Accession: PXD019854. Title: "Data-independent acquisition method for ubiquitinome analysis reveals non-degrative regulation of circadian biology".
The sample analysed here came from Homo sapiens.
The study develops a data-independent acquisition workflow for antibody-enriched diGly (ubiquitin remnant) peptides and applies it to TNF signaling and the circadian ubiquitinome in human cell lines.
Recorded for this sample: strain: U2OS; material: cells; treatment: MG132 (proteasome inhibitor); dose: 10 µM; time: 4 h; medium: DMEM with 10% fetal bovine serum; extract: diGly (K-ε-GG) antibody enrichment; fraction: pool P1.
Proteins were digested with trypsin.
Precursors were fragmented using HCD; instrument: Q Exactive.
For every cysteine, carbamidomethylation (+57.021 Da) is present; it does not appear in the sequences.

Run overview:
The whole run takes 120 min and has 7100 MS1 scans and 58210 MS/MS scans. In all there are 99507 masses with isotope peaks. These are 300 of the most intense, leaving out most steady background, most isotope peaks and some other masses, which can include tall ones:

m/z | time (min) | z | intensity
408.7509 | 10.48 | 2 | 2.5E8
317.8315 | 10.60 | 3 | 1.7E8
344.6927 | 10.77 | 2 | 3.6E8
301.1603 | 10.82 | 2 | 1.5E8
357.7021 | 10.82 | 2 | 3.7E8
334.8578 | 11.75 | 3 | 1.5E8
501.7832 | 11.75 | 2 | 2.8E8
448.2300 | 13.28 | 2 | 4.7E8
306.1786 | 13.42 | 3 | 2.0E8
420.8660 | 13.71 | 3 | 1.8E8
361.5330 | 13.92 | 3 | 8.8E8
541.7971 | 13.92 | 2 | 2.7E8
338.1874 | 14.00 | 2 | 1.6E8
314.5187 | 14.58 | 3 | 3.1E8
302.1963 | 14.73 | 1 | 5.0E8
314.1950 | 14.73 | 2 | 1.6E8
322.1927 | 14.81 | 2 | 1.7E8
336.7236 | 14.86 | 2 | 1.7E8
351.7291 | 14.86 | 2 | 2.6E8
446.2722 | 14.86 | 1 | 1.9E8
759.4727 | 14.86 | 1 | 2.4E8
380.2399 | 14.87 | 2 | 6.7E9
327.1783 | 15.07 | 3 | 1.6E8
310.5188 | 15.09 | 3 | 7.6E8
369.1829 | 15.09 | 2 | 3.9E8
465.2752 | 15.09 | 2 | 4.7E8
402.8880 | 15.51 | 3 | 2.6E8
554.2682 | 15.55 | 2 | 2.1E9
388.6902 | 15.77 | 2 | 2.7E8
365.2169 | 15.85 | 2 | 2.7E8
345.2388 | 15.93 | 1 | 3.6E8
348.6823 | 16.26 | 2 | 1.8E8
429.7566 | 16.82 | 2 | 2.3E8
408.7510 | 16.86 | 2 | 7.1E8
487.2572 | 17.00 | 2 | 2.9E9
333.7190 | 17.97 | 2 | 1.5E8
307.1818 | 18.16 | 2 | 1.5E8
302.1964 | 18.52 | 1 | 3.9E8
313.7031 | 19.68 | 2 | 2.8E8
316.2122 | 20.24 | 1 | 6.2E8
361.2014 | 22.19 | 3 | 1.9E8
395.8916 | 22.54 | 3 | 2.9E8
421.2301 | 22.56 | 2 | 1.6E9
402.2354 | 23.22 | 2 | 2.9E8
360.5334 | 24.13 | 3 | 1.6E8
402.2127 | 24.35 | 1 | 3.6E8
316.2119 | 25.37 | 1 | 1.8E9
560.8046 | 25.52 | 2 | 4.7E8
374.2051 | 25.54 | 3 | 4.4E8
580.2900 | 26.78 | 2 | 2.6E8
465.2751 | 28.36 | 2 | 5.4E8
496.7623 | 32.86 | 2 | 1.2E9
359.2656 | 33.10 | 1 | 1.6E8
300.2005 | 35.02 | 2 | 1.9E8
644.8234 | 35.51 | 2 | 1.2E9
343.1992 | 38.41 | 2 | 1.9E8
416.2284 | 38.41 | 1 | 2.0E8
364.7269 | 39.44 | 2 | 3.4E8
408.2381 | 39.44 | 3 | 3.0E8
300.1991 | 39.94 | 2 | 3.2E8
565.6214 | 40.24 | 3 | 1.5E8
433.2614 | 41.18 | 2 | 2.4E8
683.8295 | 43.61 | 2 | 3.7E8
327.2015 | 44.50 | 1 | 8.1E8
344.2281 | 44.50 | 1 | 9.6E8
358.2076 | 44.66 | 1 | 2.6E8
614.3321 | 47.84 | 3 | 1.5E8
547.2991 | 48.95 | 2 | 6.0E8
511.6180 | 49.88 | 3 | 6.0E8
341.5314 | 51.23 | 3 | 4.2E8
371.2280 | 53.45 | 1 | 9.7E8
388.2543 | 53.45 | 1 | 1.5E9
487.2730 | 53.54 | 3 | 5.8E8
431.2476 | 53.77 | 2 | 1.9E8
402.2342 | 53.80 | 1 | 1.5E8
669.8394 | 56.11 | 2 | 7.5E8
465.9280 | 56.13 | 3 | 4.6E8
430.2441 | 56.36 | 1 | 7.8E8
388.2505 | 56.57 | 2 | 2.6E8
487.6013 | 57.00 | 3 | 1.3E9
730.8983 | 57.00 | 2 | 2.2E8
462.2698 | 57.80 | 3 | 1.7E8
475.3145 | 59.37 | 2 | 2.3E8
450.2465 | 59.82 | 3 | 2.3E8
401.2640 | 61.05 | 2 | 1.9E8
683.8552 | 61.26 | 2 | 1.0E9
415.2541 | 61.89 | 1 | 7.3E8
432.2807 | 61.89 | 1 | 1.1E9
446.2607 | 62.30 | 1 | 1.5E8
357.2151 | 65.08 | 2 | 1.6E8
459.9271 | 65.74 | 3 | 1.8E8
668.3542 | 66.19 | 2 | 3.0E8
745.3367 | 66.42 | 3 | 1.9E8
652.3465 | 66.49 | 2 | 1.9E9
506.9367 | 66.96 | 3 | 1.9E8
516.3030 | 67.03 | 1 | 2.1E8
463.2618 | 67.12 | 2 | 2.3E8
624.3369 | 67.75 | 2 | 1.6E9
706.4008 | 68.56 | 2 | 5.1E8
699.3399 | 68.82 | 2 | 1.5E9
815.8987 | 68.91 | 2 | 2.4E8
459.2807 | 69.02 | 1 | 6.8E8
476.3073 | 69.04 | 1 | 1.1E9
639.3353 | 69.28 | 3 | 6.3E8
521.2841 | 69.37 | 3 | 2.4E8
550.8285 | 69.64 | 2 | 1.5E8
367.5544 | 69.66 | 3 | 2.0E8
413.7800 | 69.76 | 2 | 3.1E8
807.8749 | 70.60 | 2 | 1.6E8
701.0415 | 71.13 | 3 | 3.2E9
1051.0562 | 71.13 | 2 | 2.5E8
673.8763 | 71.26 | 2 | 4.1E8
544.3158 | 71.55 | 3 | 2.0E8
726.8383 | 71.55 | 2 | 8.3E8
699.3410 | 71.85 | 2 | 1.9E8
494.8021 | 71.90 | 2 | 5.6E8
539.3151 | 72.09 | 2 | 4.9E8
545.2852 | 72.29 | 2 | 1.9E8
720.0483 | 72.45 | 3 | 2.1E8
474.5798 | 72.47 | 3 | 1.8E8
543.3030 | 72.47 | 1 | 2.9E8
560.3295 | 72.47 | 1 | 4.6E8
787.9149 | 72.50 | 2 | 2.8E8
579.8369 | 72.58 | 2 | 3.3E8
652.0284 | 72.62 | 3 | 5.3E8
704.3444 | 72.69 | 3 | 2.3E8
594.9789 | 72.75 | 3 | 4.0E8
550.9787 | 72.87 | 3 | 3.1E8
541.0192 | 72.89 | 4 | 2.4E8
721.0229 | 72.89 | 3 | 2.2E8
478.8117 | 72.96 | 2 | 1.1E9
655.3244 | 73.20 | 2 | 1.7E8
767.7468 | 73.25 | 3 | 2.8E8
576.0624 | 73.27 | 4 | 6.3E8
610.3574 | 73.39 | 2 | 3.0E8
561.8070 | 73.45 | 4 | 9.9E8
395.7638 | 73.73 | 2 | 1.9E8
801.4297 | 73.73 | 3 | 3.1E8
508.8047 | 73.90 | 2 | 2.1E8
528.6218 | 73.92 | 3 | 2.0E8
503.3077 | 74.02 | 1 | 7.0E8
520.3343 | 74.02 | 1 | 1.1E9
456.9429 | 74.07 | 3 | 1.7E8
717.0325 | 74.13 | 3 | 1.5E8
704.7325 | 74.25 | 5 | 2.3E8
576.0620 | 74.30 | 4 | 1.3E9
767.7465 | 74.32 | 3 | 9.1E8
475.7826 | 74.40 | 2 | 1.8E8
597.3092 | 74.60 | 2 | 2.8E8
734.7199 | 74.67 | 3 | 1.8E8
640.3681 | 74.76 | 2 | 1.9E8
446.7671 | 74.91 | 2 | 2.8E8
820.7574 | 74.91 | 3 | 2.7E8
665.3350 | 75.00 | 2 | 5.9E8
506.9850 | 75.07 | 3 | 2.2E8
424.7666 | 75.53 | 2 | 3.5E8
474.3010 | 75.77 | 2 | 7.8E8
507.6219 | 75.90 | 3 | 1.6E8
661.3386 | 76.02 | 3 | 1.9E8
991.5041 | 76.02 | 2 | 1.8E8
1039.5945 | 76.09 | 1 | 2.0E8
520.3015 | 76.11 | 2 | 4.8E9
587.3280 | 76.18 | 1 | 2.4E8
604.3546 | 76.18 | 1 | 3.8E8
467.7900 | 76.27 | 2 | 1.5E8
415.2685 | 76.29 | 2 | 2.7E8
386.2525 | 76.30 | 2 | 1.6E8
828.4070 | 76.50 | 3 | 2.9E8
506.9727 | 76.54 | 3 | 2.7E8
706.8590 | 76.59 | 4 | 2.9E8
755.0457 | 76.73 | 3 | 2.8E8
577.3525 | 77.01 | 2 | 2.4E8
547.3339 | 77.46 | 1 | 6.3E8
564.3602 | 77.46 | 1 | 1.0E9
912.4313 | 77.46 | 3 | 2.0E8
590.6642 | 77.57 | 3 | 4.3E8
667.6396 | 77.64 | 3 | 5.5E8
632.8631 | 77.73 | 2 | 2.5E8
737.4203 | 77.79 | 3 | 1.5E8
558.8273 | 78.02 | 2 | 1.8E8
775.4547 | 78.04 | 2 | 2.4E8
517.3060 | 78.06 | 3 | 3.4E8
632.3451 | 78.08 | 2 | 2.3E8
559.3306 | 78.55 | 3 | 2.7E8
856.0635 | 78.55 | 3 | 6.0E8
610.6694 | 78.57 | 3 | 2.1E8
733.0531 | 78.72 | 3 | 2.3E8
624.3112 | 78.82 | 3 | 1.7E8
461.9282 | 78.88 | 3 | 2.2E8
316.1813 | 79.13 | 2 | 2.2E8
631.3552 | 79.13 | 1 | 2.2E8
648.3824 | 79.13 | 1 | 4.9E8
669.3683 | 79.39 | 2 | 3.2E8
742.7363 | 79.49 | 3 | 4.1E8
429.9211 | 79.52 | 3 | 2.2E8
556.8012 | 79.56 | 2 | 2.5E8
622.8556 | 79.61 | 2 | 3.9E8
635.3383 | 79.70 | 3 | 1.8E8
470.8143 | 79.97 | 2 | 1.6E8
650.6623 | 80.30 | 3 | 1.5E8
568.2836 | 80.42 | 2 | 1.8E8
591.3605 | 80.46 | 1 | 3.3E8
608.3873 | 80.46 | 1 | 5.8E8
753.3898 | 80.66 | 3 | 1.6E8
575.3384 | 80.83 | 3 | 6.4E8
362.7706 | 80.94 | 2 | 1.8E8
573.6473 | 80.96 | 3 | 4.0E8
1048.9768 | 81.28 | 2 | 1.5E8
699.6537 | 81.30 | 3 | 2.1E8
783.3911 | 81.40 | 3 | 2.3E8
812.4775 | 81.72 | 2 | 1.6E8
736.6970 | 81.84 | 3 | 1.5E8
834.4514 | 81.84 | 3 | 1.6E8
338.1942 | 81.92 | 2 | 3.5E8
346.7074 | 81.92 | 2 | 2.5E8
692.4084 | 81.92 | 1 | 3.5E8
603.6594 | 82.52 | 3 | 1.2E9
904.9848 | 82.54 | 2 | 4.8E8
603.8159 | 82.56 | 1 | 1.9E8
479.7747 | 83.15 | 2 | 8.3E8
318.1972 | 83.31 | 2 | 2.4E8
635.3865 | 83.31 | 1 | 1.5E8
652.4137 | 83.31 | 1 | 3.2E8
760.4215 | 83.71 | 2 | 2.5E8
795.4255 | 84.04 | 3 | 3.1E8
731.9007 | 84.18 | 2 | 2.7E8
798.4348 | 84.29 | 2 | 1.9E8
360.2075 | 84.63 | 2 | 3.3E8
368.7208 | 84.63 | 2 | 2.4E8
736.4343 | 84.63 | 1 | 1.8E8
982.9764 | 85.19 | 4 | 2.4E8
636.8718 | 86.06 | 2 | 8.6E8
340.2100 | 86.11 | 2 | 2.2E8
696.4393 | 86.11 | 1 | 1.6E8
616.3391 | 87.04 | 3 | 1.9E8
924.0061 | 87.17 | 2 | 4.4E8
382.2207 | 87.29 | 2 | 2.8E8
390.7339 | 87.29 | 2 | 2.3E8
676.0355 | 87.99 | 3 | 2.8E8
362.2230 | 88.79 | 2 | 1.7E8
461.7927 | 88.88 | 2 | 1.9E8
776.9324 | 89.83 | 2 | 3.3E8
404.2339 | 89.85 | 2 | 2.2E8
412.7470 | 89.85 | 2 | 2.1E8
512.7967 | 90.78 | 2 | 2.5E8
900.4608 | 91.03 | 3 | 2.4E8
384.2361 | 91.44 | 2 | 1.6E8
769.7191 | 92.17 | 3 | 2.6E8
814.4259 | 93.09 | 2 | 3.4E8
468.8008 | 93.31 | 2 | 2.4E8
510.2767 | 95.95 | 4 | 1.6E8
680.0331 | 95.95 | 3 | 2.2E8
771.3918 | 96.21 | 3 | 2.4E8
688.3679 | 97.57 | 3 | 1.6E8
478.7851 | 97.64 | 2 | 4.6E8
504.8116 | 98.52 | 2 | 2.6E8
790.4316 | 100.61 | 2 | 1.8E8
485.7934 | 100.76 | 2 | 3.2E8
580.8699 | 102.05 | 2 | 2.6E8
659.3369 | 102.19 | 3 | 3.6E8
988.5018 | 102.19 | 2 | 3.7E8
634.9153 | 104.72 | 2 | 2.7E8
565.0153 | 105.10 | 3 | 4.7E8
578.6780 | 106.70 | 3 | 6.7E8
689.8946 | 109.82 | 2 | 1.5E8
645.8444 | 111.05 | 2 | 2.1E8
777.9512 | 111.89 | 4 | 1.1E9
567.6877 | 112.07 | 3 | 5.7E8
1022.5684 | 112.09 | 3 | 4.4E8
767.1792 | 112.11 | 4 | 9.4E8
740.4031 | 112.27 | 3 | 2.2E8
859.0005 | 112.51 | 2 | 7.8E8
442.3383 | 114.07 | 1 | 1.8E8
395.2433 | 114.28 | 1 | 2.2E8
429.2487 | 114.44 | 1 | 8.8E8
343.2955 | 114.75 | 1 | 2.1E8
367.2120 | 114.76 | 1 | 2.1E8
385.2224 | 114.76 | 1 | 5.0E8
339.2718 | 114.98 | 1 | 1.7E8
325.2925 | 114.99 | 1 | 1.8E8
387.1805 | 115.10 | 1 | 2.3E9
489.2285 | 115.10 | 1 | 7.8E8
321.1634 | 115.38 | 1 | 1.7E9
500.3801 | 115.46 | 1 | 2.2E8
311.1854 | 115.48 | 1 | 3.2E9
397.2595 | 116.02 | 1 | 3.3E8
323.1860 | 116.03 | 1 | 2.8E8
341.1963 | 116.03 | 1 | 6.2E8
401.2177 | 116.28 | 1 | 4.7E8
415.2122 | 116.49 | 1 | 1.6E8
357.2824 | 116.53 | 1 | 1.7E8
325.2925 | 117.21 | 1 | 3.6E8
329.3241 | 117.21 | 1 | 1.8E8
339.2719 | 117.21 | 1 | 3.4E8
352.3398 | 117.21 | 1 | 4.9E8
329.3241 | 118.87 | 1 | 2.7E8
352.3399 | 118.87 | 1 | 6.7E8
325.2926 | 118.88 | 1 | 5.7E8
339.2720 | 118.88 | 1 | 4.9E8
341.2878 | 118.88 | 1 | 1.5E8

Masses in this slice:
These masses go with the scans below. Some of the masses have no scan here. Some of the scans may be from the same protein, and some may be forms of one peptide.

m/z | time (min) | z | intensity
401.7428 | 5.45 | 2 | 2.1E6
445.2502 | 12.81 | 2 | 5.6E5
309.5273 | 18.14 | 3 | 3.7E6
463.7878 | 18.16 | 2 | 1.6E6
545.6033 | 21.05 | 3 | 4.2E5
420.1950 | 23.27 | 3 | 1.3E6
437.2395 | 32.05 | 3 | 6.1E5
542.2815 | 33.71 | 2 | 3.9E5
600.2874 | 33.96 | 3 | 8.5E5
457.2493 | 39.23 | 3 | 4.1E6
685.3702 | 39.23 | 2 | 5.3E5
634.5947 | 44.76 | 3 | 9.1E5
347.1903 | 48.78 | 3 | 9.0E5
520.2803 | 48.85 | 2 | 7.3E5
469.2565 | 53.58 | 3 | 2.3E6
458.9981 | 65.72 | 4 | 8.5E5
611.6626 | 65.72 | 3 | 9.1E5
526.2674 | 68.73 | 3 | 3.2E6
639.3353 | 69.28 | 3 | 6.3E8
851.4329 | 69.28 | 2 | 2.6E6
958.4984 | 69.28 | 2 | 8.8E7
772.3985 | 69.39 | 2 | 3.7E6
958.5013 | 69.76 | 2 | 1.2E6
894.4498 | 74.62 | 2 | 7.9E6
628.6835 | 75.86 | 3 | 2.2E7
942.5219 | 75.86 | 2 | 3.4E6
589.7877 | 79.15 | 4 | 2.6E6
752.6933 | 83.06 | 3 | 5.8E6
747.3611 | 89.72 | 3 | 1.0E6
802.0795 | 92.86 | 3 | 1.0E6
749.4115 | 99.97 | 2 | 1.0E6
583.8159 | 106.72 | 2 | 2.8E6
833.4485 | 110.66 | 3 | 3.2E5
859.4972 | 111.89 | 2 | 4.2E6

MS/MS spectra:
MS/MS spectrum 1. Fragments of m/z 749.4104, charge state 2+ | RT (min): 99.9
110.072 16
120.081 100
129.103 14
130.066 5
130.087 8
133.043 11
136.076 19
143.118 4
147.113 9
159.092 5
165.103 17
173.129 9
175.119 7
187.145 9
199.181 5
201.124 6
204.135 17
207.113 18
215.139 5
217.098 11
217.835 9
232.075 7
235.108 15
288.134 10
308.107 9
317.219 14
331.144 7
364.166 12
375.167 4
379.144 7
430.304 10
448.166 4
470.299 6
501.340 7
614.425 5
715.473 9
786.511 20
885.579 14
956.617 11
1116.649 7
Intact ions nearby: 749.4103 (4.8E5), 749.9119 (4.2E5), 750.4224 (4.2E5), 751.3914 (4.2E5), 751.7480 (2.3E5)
Interpreted peaks:
mz,ion
147.113,y1 +K
204.135,y2 +G
317.219,y3 +L
430.304,y4 +L
501.340,y5 +A
614.425,y6 +L
715.473,y7 +T
786.511,y8 +A
885.579,y9 +V
956.617,y10 +A
1116.649,y11 +C
235.108,b2 +FS
129.103,y1-H2O
130.087,y1-NH3
470.299,y10-NH3++
217.098,b2-H2O
364.166,b3-H2O
207.113,a2
187.145,int TL-CO
215.139,int TL
232.075,int CA
308.107,int FC
331.144,int CAV
379.144,int FCA
120.081,immonium F
133.043,immonium C(cam)
Assignment: FSFCAVATLALLGK 0.99

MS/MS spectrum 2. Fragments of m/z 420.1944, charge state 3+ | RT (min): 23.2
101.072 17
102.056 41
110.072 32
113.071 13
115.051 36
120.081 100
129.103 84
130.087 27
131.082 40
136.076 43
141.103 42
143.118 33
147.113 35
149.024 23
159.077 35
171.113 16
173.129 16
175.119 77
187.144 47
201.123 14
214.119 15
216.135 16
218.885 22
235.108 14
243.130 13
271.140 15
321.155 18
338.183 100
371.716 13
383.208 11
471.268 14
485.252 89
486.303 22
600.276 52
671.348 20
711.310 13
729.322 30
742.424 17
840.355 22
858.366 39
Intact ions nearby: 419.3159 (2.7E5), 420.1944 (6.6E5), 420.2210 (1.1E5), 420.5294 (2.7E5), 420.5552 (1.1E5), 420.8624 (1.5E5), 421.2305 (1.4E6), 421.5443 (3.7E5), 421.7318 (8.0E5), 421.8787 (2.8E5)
Interpreted peaks:
mz,ion
175.119,y1 +R
338.183,y2 +Y
485.252,y3 +F
243.130,y3++
600.276,y4 +D
729.322,y5 +E
858.366,y6 +E
159.077,b2 +AS
321.155,y2-NH3
711.310,y5-H2O
840.355,y6-H2O
383.208,b3-H2O
131.082,a2
102.056,immonium E
120.081,immonium F
136.076,immonium Y
Assignment: ASK[GG]EEDFYR 0.99

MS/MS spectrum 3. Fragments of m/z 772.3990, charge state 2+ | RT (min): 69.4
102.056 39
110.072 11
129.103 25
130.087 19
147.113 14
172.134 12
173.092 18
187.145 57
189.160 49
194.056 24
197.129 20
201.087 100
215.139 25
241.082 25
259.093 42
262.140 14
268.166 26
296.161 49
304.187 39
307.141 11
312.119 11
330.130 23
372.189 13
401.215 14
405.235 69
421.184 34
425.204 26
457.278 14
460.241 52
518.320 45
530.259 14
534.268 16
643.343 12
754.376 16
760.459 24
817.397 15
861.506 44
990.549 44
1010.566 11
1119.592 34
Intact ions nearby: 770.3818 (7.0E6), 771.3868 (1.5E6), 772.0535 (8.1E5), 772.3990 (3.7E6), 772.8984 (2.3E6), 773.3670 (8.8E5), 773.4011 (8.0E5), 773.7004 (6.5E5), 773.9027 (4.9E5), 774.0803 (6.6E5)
Interpreted peaks:
mz,ion
147.113,y1 +K
262.140,y2 +D
460.241,y4 +PT
817.397,y7 +DIE
372.189,b2 +K[GG]E
129.103,y1-H2O
130.087,y1-NH3
534.268,b8-NH3++
457.278,a3
102.056,immonium E
Assignment: K[GG]EIEIDIEPTDK 0.90

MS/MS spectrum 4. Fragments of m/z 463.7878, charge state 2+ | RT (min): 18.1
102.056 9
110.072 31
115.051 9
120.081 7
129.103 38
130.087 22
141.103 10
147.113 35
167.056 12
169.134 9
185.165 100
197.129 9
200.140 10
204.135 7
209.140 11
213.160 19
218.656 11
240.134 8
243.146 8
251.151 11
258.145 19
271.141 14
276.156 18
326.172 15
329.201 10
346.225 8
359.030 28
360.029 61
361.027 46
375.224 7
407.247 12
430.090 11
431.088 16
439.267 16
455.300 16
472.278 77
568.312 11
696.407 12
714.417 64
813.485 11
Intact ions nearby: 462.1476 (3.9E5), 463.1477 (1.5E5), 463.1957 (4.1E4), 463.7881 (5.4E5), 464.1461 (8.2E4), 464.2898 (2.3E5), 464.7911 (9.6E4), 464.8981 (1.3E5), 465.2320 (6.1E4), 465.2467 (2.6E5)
Interpreted peaks:
mz,ion
147.113,y1 +K
276.156,y2 +E
375.224,y3 +V
472.278,y4 +P
714.417,y5 +K[GG]
813.485,y6 +V
407.247,y6++
213.160,b2 +LV
455.300,b3 +K[GG]
129.103,y1-H2O
130.087,y1-NH3
258.145,y2-H2O
696.407,y5-H2O
185.165,a2
169.134,int PV-CO
197.129,int PV
326.172,int PVE
439.267,int VK[GG]P
568.312,int K[GG]PVE
102.056,immonium E
Assignment: LVK[GG]PVEK 0.99

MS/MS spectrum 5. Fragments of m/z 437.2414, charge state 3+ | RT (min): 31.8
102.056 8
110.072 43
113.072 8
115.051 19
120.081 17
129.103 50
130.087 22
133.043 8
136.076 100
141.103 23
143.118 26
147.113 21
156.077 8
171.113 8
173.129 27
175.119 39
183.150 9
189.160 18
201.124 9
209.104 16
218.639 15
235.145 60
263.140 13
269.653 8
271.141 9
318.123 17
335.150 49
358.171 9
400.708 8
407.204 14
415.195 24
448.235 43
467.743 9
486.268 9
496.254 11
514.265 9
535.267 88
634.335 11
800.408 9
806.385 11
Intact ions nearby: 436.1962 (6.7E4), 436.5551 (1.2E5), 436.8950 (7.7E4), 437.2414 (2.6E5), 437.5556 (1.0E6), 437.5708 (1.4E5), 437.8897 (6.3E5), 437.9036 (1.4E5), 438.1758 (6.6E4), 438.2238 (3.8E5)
Interpreted peaks:
mz,ion
147.113,y1 +K
171.113,b2 +AV
129.103,y1-H2O
130.087,y1-NH3
143.118,a2
110.072,immonium H
136.076,immonium Y
Assignment: AVHAHVNLGYTK 0.25

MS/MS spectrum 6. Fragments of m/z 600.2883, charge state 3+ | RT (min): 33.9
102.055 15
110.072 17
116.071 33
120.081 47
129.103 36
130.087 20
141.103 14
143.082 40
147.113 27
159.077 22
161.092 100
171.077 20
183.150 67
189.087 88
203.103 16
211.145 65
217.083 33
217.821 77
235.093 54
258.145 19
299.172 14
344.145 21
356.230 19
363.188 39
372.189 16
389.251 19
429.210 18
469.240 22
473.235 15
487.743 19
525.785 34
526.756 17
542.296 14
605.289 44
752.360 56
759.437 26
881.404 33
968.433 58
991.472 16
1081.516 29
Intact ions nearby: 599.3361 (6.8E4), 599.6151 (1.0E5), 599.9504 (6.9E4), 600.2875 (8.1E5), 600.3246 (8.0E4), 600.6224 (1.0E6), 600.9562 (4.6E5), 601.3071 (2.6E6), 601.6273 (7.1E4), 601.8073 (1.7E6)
Interpreted peaks:
mz,ion
147.113,y1 +K
363.188,y3 +SE
605.289,y5 +NQ
752.360,y6 +F
881.404,y7 +E
968.433,y8 +S
1081.516,y9 +L
189.087,b2 +TS
129.103,y1-H2O
130.087,y1-NH3
258.145,y2-H2O
473.235,y4-H2O
171.077,b2-H2O
161.092,a2
159.077,int TG
217.083,int SE
356.230,int K[GG]L
372.189,int EK[GG]
429.210,int GEK[GG]
542.296,int GEK[GG]L
102.055,immonium E
120.081,immonium F
Assignment: TSTGEK[GG]LSEFNQSEK 0.99

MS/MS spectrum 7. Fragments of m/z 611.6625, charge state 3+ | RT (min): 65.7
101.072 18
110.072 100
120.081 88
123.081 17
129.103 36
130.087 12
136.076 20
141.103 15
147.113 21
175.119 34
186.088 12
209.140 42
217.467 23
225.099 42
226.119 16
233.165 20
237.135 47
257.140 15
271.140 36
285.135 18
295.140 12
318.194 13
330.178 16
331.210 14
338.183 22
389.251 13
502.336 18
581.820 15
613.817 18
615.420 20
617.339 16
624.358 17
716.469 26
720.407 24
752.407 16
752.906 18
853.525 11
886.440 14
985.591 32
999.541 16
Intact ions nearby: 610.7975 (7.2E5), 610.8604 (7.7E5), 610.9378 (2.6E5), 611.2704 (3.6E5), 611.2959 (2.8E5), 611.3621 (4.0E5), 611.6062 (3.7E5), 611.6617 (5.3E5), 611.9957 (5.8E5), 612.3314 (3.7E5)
Interpreted peaks:
mz,ion
175.119,y1 +R
389.251,y3 +LT
502.336,y4 +L
615.420,y5 +L
716.469,y6 +T
853.525,y7 +H
752.407,y12++
330.178,b2 +SK[GG]
613.817,y10-NH3++
720.407,y12-CH4SO++
101.072,immonium Q
110.072,immonium H
120.081,immonium F
752.906,y12++ M+1
Assignment: SK[GG]FLQDM[Oxidation]HTLLLTR 0.99

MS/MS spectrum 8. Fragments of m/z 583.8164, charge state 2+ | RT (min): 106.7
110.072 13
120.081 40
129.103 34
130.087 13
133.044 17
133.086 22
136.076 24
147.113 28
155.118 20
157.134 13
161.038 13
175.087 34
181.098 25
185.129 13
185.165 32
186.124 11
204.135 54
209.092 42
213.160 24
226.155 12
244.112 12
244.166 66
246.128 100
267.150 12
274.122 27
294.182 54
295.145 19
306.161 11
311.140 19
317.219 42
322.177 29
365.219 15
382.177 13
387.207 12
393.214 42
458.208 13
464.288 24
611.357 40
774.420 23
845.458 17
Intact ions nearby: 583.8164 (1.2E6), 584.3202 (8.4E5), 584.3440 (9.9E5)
Interpreted peaks:
mz,ion
147.113,y1 +K
204.135,y2 +G
317.219,y3 +L
464.288,y4 +F
611.357,y5 +F
774.420,y6 +Y
845.458,y7 +A
209.092,b2 +[Gln->pyro-Glu]-QP
322.177,b3 +I
393.214,b4 +A
129.103,y1-H2O
130.087,y1-NH3
186.124,y2-H2O
181.098,a2
294.182,a3
365.219,a4
157.134,int IA-CO
185.129,int IA
267.150,int FF-CO
295.145,int FF
311.140,int YF
382.177,int AYF
458.208,int YFF
120.081,immonium F
136.076,immonium Y
Assignment: [Gln->pyro-Glu]-QPIAYFFLGK 0.99

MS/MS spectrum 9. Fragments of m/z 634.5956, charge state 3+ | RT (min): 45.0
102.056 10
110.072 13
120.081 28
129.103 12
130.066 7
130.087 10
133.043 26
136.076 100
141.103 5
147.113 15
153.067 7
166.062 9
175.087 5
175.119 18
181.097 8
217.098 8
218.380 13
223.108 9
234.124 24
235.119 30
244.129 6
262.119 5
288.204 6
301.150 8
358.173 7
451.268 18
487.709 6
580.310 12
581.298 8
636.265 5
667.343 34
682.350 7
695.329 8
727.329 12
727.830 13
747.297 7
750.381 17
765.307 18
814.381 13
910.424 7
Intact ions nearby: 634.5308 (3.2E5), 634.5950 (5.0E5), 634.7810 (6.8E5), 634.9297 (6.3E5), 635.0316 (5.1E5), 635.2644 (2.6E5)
Interpreted peaks:
mz,ion
175.119,y1 +R
288.204,y2 +L
451.268,y3 +Y
580.310,y4 +E
667.343,y5 +S
814.381,y6 +M[Oxidation]
487.709,y7++ +C
358.173,b2 +K[GG]D
636.265,b4 +DY
765.307,b5 +E
750.381,y6-CH4SO
747.297,b5-H2O
102.056,immonium E
133.043,immonium C(cam)
136.076,immonium Y
Assignment: K[GG]DDYEYCM[Oxidation]SEYLR 0.99

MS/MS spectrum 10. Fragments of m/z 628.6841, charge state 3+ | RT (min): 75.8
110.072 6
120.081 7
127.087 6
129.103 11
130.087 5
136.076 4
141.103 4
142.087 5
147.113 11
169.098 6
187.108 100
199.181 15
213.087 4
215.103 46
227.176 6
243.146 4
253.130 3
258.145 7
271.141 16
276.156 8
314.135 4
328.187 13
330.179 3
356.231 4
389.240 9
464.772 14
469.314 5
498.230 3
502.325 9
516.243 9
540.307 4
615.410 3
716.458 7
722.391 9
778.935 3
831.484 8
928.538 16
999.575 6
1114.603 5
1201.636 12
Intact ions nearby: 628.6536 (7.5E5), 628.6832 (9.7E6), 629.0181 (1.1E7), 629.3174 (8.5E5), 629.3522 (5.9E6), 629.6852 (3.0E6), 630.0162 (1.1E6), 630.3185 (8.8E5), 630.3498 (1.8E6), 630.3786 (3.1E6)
Interpreted peaks:
mz,ion
147.113,y1 +K
276.156,y2 +E
389.240,y3 +L
502.325,y4 +L
615.410,y5 +L
716.458,y6 +T
831.484,y7 +D
928.538,y8 +P
464.772,y8++
999.575,y9 +A
1114.603,y10 +D
1201.636,y11 +S
722.391,y12++ +K[GG]
778.935,y13++ +I
215.103,b2 +DV
328.187,b3 +I
129.103,y1-H2O
130.087,y1-NH3
258.145,y2-H2O
187.108,a2
141.103,int AP-CO
169.098,int AP
199.181,int II-CO
213.087,int PD
227.176,int II
314.135,int PDT
330.179,int K[GG]S
356.231,int IK[GG]
469.314,int IIK[GG]
516.243,int K[GG]SDA
540.307,int PDTLL
Assignment: DVIIK[GG]SDAPDTLLLEK 0.99

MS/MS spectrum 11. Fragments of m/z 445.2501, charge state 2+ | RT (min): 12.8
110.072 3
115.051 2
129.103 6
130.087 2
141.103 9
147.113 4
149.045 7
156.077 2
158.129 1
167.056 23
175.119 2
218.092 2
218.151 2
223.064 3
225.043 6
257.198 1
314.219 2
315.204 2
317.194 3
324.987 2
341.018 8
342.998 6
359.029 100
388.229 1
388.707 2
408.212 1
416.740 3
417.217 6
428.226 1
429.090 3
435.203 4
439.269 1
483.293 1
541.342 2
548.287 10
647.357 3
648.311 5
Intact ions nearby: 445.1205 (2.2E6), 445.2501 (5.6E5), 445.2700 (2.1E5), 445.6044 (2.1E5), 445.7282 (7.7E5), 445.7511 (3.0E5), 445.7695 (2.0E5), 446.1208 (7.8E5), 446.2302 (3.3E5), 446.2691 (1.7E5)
Interpreted peaks:
mz,ion
147.113,y1 +K
218.151,y2 +A
435.203,y4 +GC
548.287,y5 +L
647.357,y6 +V
129.103,y1-H2O
130.087,y1-NH3
314.219,a2
Assignment: K[GG]VLGCAK 0.90

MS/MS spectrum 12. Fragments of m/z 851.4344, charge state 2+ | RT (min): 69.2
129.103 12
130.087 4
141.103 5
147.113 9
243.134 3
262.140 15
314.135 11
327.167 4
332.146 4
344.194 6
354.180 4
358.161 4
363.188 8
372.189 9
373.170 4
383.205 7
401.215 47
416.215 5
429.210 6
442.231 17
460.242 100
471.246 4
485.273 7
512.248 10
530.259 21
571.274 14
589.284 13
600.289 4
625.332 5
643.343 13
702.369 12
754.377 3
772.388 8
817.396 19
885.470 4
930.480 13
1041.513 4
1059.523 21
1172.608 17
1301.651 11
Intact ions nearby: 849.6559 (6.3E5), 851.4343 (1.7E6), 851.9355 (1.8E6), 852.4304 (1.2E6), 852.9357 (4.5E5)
Relative to scan 3, this peptide measures about 158.07 Da heavier. Shared peaks include scan 3's y1, y2, y4 and y7. Moved by the same mass: that scan's b2 to 530.259 (b4 here).
Interpreted peaks:
mz,ion
147.113,y1 +K
262.140,y2 +D
363.188,y3 +T
460.242,y4 +P
589.284,y5 +E
702.369,y6 +I
817.396,y7 +D
930.480,y8 +I
1059.523,y9 +E
1172.608,y10 +I
1301.651,y11 +E
401.215,b3 +TGK[GG]
530.259,b4 +E
643.343,b5 +I
772.388,b6 +E
885.470,b7 +I
129.103,y1-H2O
130.087,y1-NH3
442.231,y4-H2O
571.274,y5-H2O
1041.513,y9-H2O
383.205,b3-H2O
512.248,b4-H2O
625.332,b5-H2O
754.377,b6-H2O
243.134,int EI
314.135,int PTD
344.194,int K[GG]E-CO
354.180,int K[GG]E-H2O
358.161,int EID
372.189,int K[GG]E
429.210,int GK[GG]E
471.246,int IEID
485.273,int K[GG]EI
Assignment: TGK[GG]EIEIDIEPTDK 0.99

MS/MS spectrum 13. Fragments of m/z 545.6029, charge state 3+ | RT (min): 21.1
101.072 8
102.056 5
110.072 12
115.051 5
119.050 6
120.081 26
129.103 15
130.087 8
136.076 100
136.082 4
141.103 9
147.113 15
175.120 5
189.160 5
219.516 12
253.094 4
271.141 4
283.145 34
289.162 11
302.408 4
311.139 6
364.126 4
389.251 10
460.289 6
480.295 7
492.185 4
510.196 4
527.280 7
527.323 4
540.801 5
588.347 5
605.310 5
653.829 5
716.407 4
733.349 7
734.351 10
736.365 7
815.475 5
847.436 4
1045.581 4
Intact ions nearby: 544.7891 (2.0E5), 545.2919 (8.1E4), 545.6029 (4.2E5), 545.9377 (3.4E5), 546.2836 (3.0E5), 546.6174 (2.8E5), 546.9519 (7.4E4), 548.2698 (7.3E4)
Interpreted peaks:
mz,ion
147.113,y1 +K
389.251,y2 +K[GG]
460.289,y3 +A
588.347,y4 +Q
716.407,y5 +Q
815.475,y6 +V
540.801,y8++ +HQ
736.365,y11++ +FED
311.139,b2 +YF
129.103,y1-H2O
130.087,y1-NH3
653.829,y10-H2O++
283.145,a2
253.094,int DH
510.196,int EDHQ
101.072,immonium Q
102.056,immonium E
110.072,immonium H
120.081,immonium F
136.076,immonium Y
Assignment: YFEDHQVQQAK[GG]K 0.99

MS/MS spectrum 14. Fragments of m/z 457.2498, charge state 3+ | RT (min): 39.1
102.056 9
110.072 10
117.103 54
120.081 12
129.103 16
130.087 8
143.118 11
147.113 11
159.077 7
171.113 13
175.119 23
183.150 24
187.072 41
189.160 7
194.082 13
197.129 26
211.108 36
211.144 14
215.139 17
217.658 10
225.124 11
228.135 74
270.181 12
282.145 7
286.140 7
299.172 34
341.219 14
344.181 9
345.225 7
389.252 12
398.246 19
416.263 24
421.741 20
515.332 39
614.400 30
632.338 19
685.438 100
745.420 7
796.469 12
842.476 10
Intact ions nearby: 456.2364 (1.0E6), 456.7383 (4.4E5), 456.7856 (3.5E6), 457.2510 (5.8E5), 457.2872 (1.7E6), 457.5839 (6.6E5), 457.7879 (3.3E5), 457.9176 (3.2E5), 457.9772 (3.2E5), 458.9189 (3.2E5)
Interpreted peaks:
mz,ion
147.113,y1 +K
389.252,y2 +K[GG]
632.338,y4 +NE
745.420,y5 +I
842.476,y6 +P
421.741,y6++
129.103,y1-H2O
130.087,y1-NH3
225.124,b2-H2O
282.145,b3-H2O
102.056,a1
215.139,a2
Assignment: ELGEVPINEK[GG]K 0.99

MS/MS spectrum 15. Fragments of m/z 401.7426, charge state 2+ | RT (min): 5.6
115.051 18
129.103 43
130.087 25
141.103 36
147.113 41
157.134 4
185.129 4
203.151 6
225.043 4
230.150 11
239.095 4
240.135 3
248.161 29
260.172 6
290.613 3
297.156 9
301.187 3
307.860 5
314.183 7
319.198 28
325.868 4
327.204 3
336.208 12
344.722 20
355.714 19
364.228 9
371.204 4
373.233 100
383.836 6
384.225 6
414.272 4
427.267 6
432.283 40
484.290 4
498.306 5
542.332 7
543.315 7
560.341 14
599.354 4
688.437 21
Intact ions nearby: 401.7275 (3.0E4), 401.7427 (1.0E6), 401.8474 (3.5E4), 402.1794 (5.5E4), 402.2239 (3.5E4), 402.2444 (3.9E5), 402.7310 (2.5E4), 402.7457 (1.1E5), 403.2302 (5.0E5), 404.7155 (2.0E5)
Interpreted peaks:
mz,ion
147.113,y1 +K
432.283,y4 +VSV
560.341,y6 +AG
688.437,y7 +K
344.722,y7++
314.183,b3 +NKA
371.204,b4 +G
129.103,y1-H2O
130.087,y1-NH3
414.272,y4-H2O
542.332,y6-H2O
543.315,y6-NH3
336.208,y7-NH3++
297.156,b3-NH3
Assignment: NKAGVSVK 0.85; else GGALKQTK 0.10
More than one sequence is compatible with the scan.

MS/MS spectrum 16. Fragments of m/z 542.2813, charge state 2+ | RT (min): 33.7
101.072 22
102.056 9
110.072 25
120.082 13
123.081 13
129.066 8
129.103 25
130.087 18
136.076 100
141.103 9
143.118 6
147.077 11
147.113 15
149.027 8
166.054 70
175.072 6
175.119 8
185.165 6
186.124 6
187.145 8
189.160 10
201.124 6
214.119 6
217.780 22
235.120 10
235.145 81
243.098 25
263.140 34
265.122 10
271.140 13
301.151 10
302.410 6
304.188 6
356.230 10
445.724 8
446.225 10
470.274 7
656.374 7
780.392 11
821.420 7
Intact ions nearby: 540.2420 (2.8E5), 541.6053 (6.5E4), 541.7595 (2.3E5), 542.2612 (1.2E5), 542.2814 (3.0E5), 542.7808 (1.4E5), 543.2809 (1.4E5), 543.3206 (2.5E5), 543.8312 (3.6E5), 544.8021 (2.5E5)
Interpreted peaks: none
Assignment: no reliable match

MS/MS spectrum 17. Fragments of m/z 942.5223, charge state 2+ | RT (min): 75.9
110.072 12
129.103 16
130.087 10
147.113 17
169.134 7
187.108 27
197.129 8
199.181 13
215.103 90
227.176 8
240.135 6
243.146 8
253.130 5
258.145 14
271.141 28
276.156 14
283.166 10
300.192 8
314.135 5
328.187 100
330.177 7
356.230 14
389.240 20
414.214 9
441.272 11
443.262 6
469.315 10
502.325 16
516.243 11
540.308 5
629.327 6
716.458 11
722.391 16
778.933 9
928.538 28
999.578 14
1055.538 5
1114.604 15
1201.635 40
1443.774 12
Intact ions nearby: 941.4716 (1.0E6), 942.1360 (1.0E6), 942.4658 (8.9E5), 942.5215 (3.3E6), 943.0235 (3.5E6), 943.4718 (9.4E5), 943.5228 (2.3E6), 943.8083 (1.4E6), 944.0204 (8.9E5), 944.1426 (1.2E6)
Same neutral mass as scan 10, in a different charge state and at about the same time. Recurring here: scan 10's y4, y6, y8, y9, y10, y11, y12++ and y13++.
Interpreted peaks:
mz,ion
147.113,y1 +K
276.156,y2 +E
389.240,y3 +L
502.325,y4 +L
716.458,y6 +TL
928.538,y8 +PD
999.578,y9 +A
1114.604,y10 +D
1201.635,y11 +S
1443.774,y12 +K[GG]
722.391,y12++
778.933,y13++ +I
215.103,b2 +DV
328.187,b3 +I
441.272,b4 +I
129.103,y1-H2O
130.087,y1-NH3
258.145,y2-H2O
187.108,a2
300.192,a3
199.181,int II-CO
227.176,int II
314.135,int PDT
330.177,int K[GG]S
356.230,int IK[GG]
443.262,int IK[GG]S
469.315,int IIK[GG]
516.243,int K[GG]SDA
540.308,int PDTLL
Assignment: DVIIK[GG]SDAPDTLLLEK 0.99

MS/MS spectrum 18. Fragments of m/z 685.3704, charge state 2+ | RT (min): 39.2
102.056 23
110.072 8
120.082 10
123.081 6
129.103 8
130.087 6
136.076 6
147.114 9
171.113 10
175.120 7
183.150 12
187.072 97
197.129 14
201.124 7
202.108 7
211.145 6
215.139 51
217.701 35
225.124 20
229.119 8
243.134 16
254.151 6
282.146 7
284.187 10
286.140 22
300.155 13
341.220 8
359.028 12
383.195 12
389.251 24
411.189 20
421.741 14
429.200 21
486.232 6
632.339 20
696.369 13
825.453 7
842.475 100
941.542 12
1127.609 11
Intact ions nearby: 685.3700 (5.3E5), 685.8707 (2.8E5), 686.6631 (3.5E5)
Same neutral mass as scan 14, at another charge and at about the same time. Shared peaks include that scan's y1, y2, y4, y6 and y6++.
Interpreted peaks:
mz,ion
147.114,y1 +K
389.251,y2 +K[GG]
632.339,y4 +NE
842.475,y6 +PI
421.741,y6++
941.542,y7 +V
1127.609,y9 +GE
243.134,b2 +EL
300.155,b3 +G
429.200,b4 +E
129.103,y1-H2O
130.087,y1-NH3
825.453,y6-NH3
225.124,b2-H2O
282.146,b3-H2O
411.189,b4-H2O
102.056,a1
215.139,a2
171.113,int LG
183.150,int PI-CO
187.072,int GE
197.129,int VP
201.124,int EV-CO
211.145,int PI
229.119,int EV
286.140,int GEV
383.195,int GEVP
486.232,int NEK[GG]
696.369,int PINEK[GG]
Assignment: ELGEVPINEK[GG]K 0.99

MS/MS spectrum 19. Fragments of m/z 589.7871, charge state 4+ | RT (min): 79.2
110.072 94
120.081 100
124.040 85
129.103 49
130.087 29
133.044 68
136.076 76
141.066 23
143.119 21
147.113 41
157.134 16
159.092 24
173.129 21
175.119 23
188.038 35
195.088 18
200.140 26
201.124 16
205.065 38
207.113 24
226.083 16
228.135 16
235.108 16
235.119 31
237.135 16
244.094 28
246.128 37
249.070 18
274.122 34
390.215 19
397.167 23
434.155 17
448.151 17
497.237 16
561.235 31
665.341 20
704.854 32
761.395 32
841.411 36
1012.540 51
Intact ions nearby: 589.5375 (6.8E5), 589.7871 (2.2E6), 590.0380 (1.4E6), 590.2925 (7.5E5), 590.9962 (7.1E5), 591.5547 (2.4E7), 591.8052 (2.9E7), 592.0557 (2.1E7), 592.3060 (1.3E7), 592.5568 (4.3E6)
Interpreted peaks:
mz,ion
147.113,y1 +K
390.215,y3 +GW
665.341,y5 +FQ
1012.540,y8 +PHI
704.854,y11++ +CVH
761.395,y12++ +I
841.411,y13++ +C
205.065,b2 +GM[Oxidation]
448.151,b4 +EN
561.235,b5 +I
129.103,y1-H2O
130.087,y1-NH3
141.066,b2-CH4SO
497.237,b5-CH4SO
200.140,int NI-CO
226.083,int EN-H2O
228.135,int NI
235.119,int HP
237.135,int VH
244.094,int EN
246.128,int LC-CO
274.122,int LC
397.167,int CVH
434.155,int CIC
110.072,immonium H
120.081,immonium F
133.044,immonium C(cam)
159.092,immonium W
Assignment: GM[Oxidation]ENILCICVHPHIFQGWK at M+1 0.99

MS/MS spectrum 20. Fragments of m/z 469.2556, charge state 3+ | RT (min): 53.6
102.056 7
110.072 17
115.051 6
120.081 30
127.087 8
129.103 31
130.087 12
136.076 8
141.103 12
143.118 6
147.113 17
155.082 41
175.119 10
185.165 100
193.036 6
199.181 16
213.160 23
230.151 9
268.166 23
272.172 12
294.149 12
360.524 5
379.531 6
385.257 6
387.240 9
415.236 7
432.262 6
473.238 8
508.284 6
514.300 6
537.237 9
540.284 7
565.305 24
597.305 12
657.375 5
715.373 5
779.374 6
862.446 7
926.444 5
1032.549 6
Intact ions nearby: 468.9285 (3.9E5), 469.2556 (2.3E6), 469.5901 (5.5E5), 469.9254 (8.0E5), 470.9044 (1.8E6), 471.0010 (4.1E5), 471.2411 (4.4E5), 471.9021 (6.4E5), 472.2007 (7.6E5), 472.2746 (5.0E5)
Interpreted peaks:
mz,ion
147.113,y1 +K
294.149,y2 +M[Oxidation]
537.237,y4 +NE
779.374,y5 +K[GG]
926.444,y6 +F
597.305,y9++ +PGL
213.160,b2 +LV
129.103,y1-H2O
130.087,y1-NH3
230.151,y2-CH4SO
473.238,y4-CH4SO
715.373,y5-CH4SO
862.446,y6-CH4SO
1032.549,y8-CH4SO
565.305,y9-CH4SO++
185.165,a2
127.087,int PG-CO
155.082,int PG
268.166,int PGL
415.236,int PGLF
657.375,int PGLFK[GG]
102.056,immonium E
120.081,immonium F
Assignment: LVPGLFK[GG]NEM[Oxidation]K 0.99

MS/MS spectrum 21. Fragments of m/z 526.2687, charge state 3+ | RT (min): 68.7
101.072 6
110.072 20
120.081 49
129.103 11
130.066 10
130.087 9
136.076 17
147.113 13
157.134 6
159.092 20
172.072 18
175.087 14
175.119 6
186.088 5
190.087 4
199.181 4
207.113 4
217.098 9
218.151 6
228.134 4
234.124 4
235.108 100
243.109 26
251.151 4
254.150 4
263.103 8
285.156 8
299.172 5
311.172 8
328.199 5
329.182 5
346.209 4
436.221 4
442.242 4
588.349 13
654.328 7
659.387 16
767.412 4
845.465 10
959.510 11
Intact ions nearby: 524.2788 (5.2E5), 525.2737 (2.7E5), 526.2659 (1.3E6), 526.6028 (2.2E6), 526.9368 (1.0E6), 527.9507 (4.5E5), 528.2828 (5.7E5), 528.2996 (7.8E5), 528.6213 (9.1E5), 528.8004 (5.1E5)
Interpreted peaks:
mz,ion
147.113,y1 +K
218.151,y2 +A
346.209,y3 +Q
588.349,y4 +K[GG]
659.387,y5 +A
845.465,y6 +W
959.510,y7 +N
263.103,b2 +DF
129.103,y1-H2O
130.087,y1-NH3
328.199,y3-H2O
329.182,y3-NH3
235.108,a2
172.072,int GN
186.088,int NA
228.134,int LN
243.109,int GNA
299.172,int NAL
442.242,int AK[GG]Q
101.072,immonium Q
120.081,immonium F
159.092,immonium W
Assignment: DFGNALNWAK[GG]QAK 0.99

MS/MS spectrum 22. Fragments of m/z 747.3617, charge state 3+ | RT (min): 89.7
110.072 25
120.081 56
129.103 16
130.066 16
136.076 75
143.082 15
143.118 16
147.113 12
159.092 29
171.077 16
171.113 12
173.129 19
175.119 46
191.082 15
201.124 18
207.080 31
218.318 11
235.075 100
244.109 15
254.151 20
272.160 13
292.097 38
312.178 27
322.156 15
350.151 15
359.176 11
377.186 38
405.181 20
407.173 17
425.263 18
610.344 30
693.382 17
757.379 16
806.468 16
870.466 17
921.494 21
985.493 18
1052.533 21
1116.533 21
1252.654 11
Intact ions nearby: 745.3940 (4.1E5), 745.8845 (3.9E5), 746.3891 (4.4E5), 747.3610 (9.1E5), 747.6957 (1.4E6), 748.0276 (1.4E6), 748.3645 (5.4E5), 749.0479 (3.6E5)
Interpreted peaks:
mz,ion
175.119,y1 +R
312.178,y2 +H
425.263,y3 +L
610.344,y5 +GQ
757.379,y6 +M[Oxidation]
870.466,y7 +L
985.493,y8 +D
1116.533,y9 +M
235.075,b2 +M[Oxidation]S
292.097,b3 +G
405.181,b4 +I
693.382,y6-CH4SO
806.468,y7-CH4SO
921.494,y8-CH4SO
1052.533,y9-CH4SO
1252.654,y11-CH4SO
171.077,b2-CH4SO
207.080,a2
377.186,a4
143.118,int GI-CO
171.113,int GI
173.129,int TV-CO
201.124,int TV
244.109,int WG
254.151,int GLT-H2O
272.160,int GLT
322.156,int YW-CO
350.151,int YW
407.173,int YWG
110.072,immonium H
136.076,immonium Y
159.092,immonium W
Assignment: M[Oxidation]SGIYWGLTVMDLM[Oxidation]GQLHR 0.99

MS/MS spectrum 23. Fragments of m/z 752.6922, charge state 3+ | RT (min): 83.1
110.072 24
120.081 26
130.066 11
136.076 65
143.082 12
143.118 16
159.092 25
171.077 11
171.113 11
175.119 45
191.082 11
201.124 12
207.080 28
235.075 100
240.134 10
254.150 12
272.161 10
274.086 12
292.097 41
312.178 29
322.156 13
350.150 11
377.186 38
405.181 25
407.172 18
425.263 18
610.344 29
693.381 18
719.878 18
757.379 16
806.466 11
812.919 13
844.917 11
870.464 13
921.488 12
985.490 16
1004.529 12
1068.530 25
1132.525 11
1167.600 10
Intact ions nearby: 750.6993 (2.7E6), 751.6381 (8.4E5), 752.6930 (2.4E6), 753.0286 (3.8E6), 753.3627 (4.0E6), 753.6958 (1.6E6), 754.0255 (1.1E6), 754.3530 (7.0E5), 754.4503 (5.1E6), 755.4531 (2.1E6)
Interpreted peaks:
mz,ion
175.119,y1 +R
312.178,y2 +H
425.263,y3 +L
610.344,y5 +GQ
1132.525,y9
844.917,y14++
235.075,b2 +M[Oxidation]S
292.097,b3 +G
405.181,b4 +I
171.077,b2-CH4SO
274.086,b3-H2O
207.080,a2
377.186,a4
143.118,int GI-CO
171.113,int GI
201.124,int TV
254.150,int GLT-H2O
272.161,int GLT
322.156,int YW-CO
350.150,int YW
407.172,int YWG
110.072,immonium H
136.076,immonium Y
159.092,immonium W
Assignment: M[Oxidation]SGIYWGLTVM[Dioxidation]DLMGQLHR 0.45; else M[Oxidation]SGIYWGLTVMDLM[Dioxidation]GQLHR 0.40
These differ only in where the modification sits.

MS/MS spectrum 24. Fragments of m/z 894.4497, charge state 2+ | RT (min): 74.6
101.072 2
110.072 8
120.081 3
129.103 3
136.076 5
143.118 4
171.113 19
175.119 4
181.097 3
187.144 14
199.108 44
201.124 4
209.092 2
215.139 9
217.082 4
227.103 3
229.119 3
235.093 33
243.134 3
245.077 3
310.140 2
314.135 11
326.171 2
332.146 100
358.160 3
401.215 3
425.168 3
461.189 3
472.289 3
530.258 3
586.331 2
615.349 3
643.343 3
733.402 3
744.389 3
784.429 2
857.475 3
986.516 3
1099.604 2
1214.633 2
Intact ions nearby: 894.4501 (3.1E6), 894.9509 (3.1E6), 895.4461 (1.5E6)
Interpreted peaks:
mz,ion
235.093,y2 +TD
332.146,y3 +P
461.189,y4 +E
215.139,b2 +TL
615.349,b5 +TGK[GG]
744.389,b6 +E
857.475,b7 +I
986.516,b8 +E
1099.604,b9 +I
1214.633,b10 +D
217.082,y2-H2O
314.135,y3-H2O
187.144,a2
171.113,int PT-CO
181.097,int PT-H2O
199.108,int PT
201.124,int ID-CO
209.092,int EP-H2O
227.103,int EP
229.119,int ID
243.134,int EI
358.160,int EID
401.215,int TGK[GG]
530.258,int TGK[GG]E
Assignment: TLTGK[GG]EIEIDIEPTD 0.99

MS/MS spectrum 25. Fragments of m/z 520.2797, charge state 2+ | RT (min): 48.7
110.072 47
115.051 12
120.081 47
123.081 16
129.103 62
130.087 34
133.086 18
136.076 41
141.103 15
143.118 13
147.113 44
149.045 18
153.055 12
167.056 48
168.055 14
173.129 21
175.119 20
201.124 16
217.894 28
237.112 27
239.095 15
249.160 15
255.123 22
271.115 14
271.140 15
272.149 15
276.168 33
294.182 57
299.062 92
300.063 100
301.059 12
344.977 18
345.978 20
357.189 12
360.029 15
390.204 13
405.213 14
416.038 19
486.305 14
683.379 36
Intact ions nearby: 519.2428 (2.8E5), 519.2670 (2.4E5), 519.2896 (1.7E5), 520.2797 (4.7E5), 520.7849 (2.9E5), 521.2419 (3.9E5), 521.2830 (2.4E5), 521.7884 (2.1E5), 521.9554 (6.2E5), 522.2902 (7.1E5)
Interpreted peaks:
mz,ion
147.113,y1 +K
294.182,y2 +F
683.379,y5 +FLE
357.189,b2 +NK[GG]
129.103,y1-H2O
130.087,y1-NH3
276.168,y2-H2O
405.213,y3-H2O
390.204,int FLE
120.081,immonium F
Assignment: NK[GG]FLEFK 0.90

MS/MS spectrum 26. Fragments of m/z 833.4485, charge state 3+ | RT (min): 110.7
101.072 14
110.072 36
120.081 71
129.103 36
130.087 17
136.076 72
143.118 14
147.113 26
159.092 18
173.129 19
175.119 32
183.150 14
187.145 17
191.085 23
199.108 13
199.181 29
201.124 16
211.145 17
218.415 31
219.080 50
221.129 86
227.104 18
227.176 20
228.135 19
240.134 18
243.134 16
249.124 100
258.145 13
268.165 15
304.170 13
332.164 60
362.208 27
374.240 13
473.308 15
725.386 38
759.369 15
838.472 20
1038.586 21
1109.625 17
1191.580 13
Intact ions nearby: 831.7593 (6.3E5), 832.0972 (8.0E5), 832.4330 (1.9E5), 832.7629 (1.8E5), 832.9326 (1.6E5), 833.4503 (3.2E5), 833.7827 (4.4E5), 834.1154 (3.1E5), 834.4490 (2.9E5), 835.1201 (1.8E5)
Interpreted peaks:
mz,ion
175.119,y1 +R
725.386,y6
838.472,y7 +L
1038.586,y9 +SL
1109.625,y10 +A
219.080,b2 +M[Oxidation]A
332.164,b3 +L
268.165,b3-CH4SO
191.085,a2
304.170,a3
228.135,int GVA
240.134,int SIG-H2O
258.145,int SIG
110.072,immonium H
159.092,immonium W
Assignment: M[Oxidation]ALLEASIGVAGM[Oxidation]LASLLGGHWLR 0.90

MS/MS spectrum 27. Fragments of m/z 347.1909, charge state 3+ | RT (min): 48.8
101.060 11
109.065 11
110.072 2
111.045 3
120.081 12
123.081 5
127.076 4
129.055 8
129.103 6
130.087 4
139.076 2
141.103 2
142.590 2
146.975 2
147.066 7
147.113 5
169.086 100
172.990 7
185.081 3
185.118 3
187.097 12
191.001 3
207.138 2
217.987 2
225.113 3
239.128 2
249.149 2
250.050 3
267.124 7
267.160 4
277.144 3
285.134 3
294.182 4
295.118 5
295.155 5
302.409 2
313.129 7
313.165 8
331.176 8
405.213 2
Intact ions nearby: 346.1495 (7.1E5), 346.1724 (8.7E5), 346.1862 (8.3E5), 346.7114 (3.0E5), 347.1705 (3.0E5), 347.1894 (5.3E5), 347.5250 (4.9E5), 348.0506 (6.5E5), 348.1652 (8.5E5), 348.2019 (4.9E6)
Interpreted peaks:
mz,ion
147.113,y1 +K
294.182,y2 +F
129.103,y1-H2O
130.087,y1-NH3
405.213,y3-H2O
120.081,immonium F
Assignment: NK[GG]FLEFK 0.85

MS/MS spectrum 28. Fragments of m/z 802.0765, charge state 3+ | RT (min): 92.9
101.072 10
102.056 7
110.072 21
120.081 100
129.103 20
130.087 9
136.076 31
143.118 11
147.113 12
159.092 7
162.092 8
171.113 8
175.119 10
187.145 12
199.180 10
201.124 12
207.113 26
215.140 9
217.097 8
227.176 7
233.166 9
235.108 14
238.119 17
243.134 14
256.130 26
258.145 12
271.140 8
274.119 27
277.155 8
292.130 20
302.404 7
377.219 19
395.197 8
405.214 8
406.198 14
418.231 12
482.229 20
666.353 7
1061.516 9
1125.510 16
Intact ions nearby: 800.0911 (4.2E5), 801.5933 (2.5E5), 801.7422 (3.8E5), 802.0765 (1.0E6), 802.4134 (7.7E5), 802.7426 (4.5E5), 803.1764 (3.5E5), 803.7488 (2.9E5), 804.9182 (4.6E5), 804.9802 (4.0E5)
Interpreted peaks:
mz,ion
147.113,y1 +K
395.197,y3 +TM[Oxidation]
482.229,y4 +S
666.353,y6 +AI
1125.510,y10
235.108,b2 +FS
292.130,b3 +G
405.214,b4 +L
129.103,y1-H2O
130.087,y1-NH3
418.231,y4-CH4SO
1061.516,y10-CH4SO
217.097,b2-H2O
274.119,b3-H2O
207.113,a2
377.219,a4
143.118,int GL-CO
171.113,int GL
199.180,int LL-CO
201.124,int IS
215.140,int LE-CO
227.176,int LL
243.134,int LE
258.145,int SGL
277.155,int YL
406.198,int LEY
101.072,immonium Q
102.056,immonium E
120.081,immonium F
136.076,immonium Y
Assignment: FSGLLEYLIK[GG]SQEDAISTM[Oxidation]K at M+1 0.90

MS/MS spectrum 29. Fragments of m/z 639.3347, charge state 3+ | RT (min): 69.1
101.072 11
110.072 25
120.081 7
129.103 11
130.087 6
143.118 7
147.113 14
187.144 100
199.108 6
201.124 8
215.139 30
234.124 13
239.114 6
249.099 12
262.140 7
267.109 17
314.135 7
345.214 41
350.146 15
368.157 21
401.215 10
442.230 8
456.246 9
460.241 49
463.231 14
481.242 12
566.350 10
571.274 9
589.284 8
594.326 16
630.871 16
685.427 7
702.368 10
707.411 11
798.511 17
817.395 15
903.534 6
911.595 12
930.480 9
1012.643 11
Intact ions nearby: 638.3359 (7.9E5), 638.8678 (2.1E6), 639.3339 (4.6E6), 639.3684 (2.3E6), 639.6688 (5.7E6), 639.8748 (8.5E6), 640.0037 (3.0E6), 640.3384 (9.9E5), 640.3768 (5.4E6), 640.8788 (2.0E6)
Compared with scan 24, this peptide measures about 128.10 Da heavier. Recurring here: scan 24's b2. Shifted by that mass: scan 24's y3 to 460.241 (y4 here), y4 to 589.284 (y5 here).
Interpreted peaks:
mz,ion
147.113,y1 +K
262.140,y2 +D
460.241,y4 +PT
589.284,y5 +E
702.368,y6 +I
817.395,y7 +D
930.480,y8 +I
215.139,b2 +TL
129.103,y1-H2O
130.087,y1-NH3
442.230,y4-H2O
571.274,y5-H2O
187.144,a2
199.108,int PT
314.135,int PTD
401.215,int TGK[GG]
Assignment: TLTGK[GG]EIEIDIEPTDK 0.99

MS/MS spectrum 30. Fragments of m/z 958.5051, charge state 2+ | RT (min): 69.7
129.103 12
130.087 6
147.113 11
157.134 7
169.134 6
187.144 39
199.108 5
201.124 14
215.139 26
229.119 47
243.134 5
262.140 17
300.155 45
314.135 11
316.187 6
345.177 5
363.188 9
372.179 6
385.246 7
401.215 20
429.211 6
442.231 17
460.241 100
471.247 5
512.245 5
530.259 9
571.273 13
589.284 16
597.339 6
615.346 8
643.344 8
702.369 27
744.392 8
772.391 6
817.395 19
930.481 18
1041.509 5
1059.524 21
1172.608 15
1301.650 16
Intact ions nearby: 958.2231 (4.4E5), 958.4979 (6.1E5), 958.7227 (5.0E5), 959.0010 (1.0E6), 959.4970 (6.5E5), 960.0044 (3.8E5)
Same neutral mass as scan 29, at another charge. The peaks in common include that scan's b2, y1, y2, y4, y5, y6, y7 and y8.
Interpreted peaks:
mz,ion
147.113,y1 +K
262.140,y2 +D
363.188,y3 +T
460.241,y4 +P
589.284,y5 +E
702.369,y6 +I
817.395,y7 +D
930.481,y8 +I
1059.524,y9 +E
1172.608,y10 +I
1301.650,y11 +E
772.391,y12++ +K[GG]
215.139,b2 +TL
316.187,b3 +T
615.346,b5 +GK[GG]
744.392,b6 +E
129.103,y1-H2O
130.087,y1-NH3
345.177,y3-H2O
442.231,y4-H2O
571.273,y5-H2O
1041.509,y9-H2O
597.339,b5-H2O
187.144,a2
199.108,int PT
201.124,int ID-CO
229.119,int ID
243.134,int EI
314.135,int PTD
372.179,int EIE
401.215,int TGK[GG]
429.211,int GK[GG]E
471.247,int IEID
530.259,int TGK[GG]E
Assignment: TLTGK[GG]EIEIDIEPTDK 0.90

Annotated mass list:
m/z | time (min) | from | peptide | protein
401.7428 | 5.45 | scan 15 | NKAGVSVK | -
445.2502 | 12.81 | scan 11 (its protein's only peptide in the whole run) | K[GG]VLGCAK | SLFN13 (rests on one peptide)
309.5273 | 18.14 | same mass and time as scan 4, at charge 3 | LVK[GG]PVEK | SAMD9
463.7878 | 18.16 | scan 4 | LVK[GG]PVEK | SAMD9
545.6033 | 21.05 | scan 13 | YFEDHQVQQAK[GG]K | SAMD9
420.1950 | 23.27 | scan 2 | ASK[GG]EEDFYR | SAMD9
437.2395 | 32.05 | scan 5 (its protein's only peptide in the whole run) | AVHAHVNLGYTK (only a guess) | NIPSNAP3A, if the peptide is right (rests on one peptide)
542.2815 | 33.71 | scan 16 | not assigned | -
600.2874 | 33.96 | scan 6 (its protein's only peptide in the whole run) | TSTGEK[GG]LSEFNQSEK | ZNF426 (rests on one peptide)
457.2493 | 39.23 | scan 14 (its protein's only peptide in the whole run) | ELGEVPINEK[GG]K | PDE8A (rests on one peptide)
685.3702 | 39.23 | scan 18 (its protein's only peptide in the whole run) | ELGEVPINEK[GG]K | PDE8A (rests on one peptide)
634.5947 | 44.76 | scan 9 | K[GG]DDYEYCM[Oxidation]SEYLR | RABGGTB
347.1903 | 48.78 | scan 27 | NK[GG]FLEFK | SAMD9
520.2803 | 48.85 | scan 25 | NK[GG]FLEFK | SAMD9
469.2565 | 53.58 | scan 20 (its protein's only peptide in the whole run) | LVPGLFK[GG]NEM[Oxidation]K | BMI1 (rests on one peptide)
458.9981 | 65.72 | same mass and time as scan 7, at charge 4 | SK[GG]FLQDM[Oxidation]HTLLLTR | SAMD9
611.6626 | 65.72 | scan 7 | SK[GG]FLQDM[Oxidation]HTLLLTR | SAMD9
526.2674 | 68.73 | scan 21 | DFGNALNWAK[GG]QAK | SAMD9
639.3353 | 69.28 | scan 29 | TLTGK[GG]EIEIDIEPTDK | NEDD8
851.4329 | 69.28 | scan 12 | TGK[GG]EIEIDIEPTDK | NEDD8
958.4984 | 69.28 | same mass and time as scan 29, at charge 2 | TLTGK[GG]EIEIDIEPTDK | NEDD8
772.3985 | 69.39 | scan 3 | K[GG]EIEIDIEPTDK | NEDD8
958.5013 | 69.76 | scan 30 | TLTGK[GG]EIEIDIEPTDK | NEDD8
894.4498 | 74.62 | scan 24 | TLTGK[GG]EIEIDIEPTD | NEDD8
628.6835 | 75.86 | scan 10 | DVIIK[GG]SDAPDTLLLEK | RABGGTB
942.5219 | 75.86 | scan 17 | DVIIK[GG]SDAPDTLLLEK | RABGGTB
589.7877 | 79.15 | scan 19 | GM[Oxidation]ENILCICVHPHIFQGWK at M+1 | SAMD9
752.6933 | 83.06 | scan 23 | M[Oxidation]SGIYWGLTVM[Dioxidation]DLMGQLHR (site uncertain) | RABGGTB
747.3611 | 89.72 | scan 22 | M[Oxidation]SGIYWGLTVMDLM[Oxidation]GQLHR | RABGGTB
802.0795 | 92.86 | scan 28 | FSGLLEYLIK[GG]SQEDAISTM[Oxidation]K at M+1 | SAMD9
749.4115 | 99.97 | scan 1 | FSFCAVATLALLGK | RABGGTB
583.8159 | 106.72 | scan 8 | [Gln->pyro-Glu]-QPIAYFFLGK | SAMD9
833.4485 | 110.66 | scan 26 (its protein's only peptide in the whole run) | M[Oxidation]ALLEASIGVAGM[Oxidation]LASLLGGHWLR | SLC46A1 (rests on one peptide)
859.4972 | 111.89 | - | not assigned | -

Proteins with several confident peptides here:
- Scans 1, 9, 10, 17, 22 and 23: 4 peptides of Geranylgeranyl transferase type-2 subunit beta (RABGGTB, P53611). These scans cover residues 7-22, 34-65 and 145-158 of its 331 residues.
- Scans 2, 4, 7, 8, 13, 19, 21, 25, 27 and 28: 9 peptides of Sterile alpha motif domain-containing protein 9 (SAMD9, Q5K651). These scans cover residues 271-282, 569-587, 670-685, 1025-1038, 1098-1110, 1344-1363, 1404-1410 and 1476-1485 of its 1589 residues.
- Scans 3, 12, 24, 29 and 30: 4 peptides of Ubiquitin-like protein NEDD8 (NEDD8, Q15843). These scans cover residues 7-22 of its 81 residues.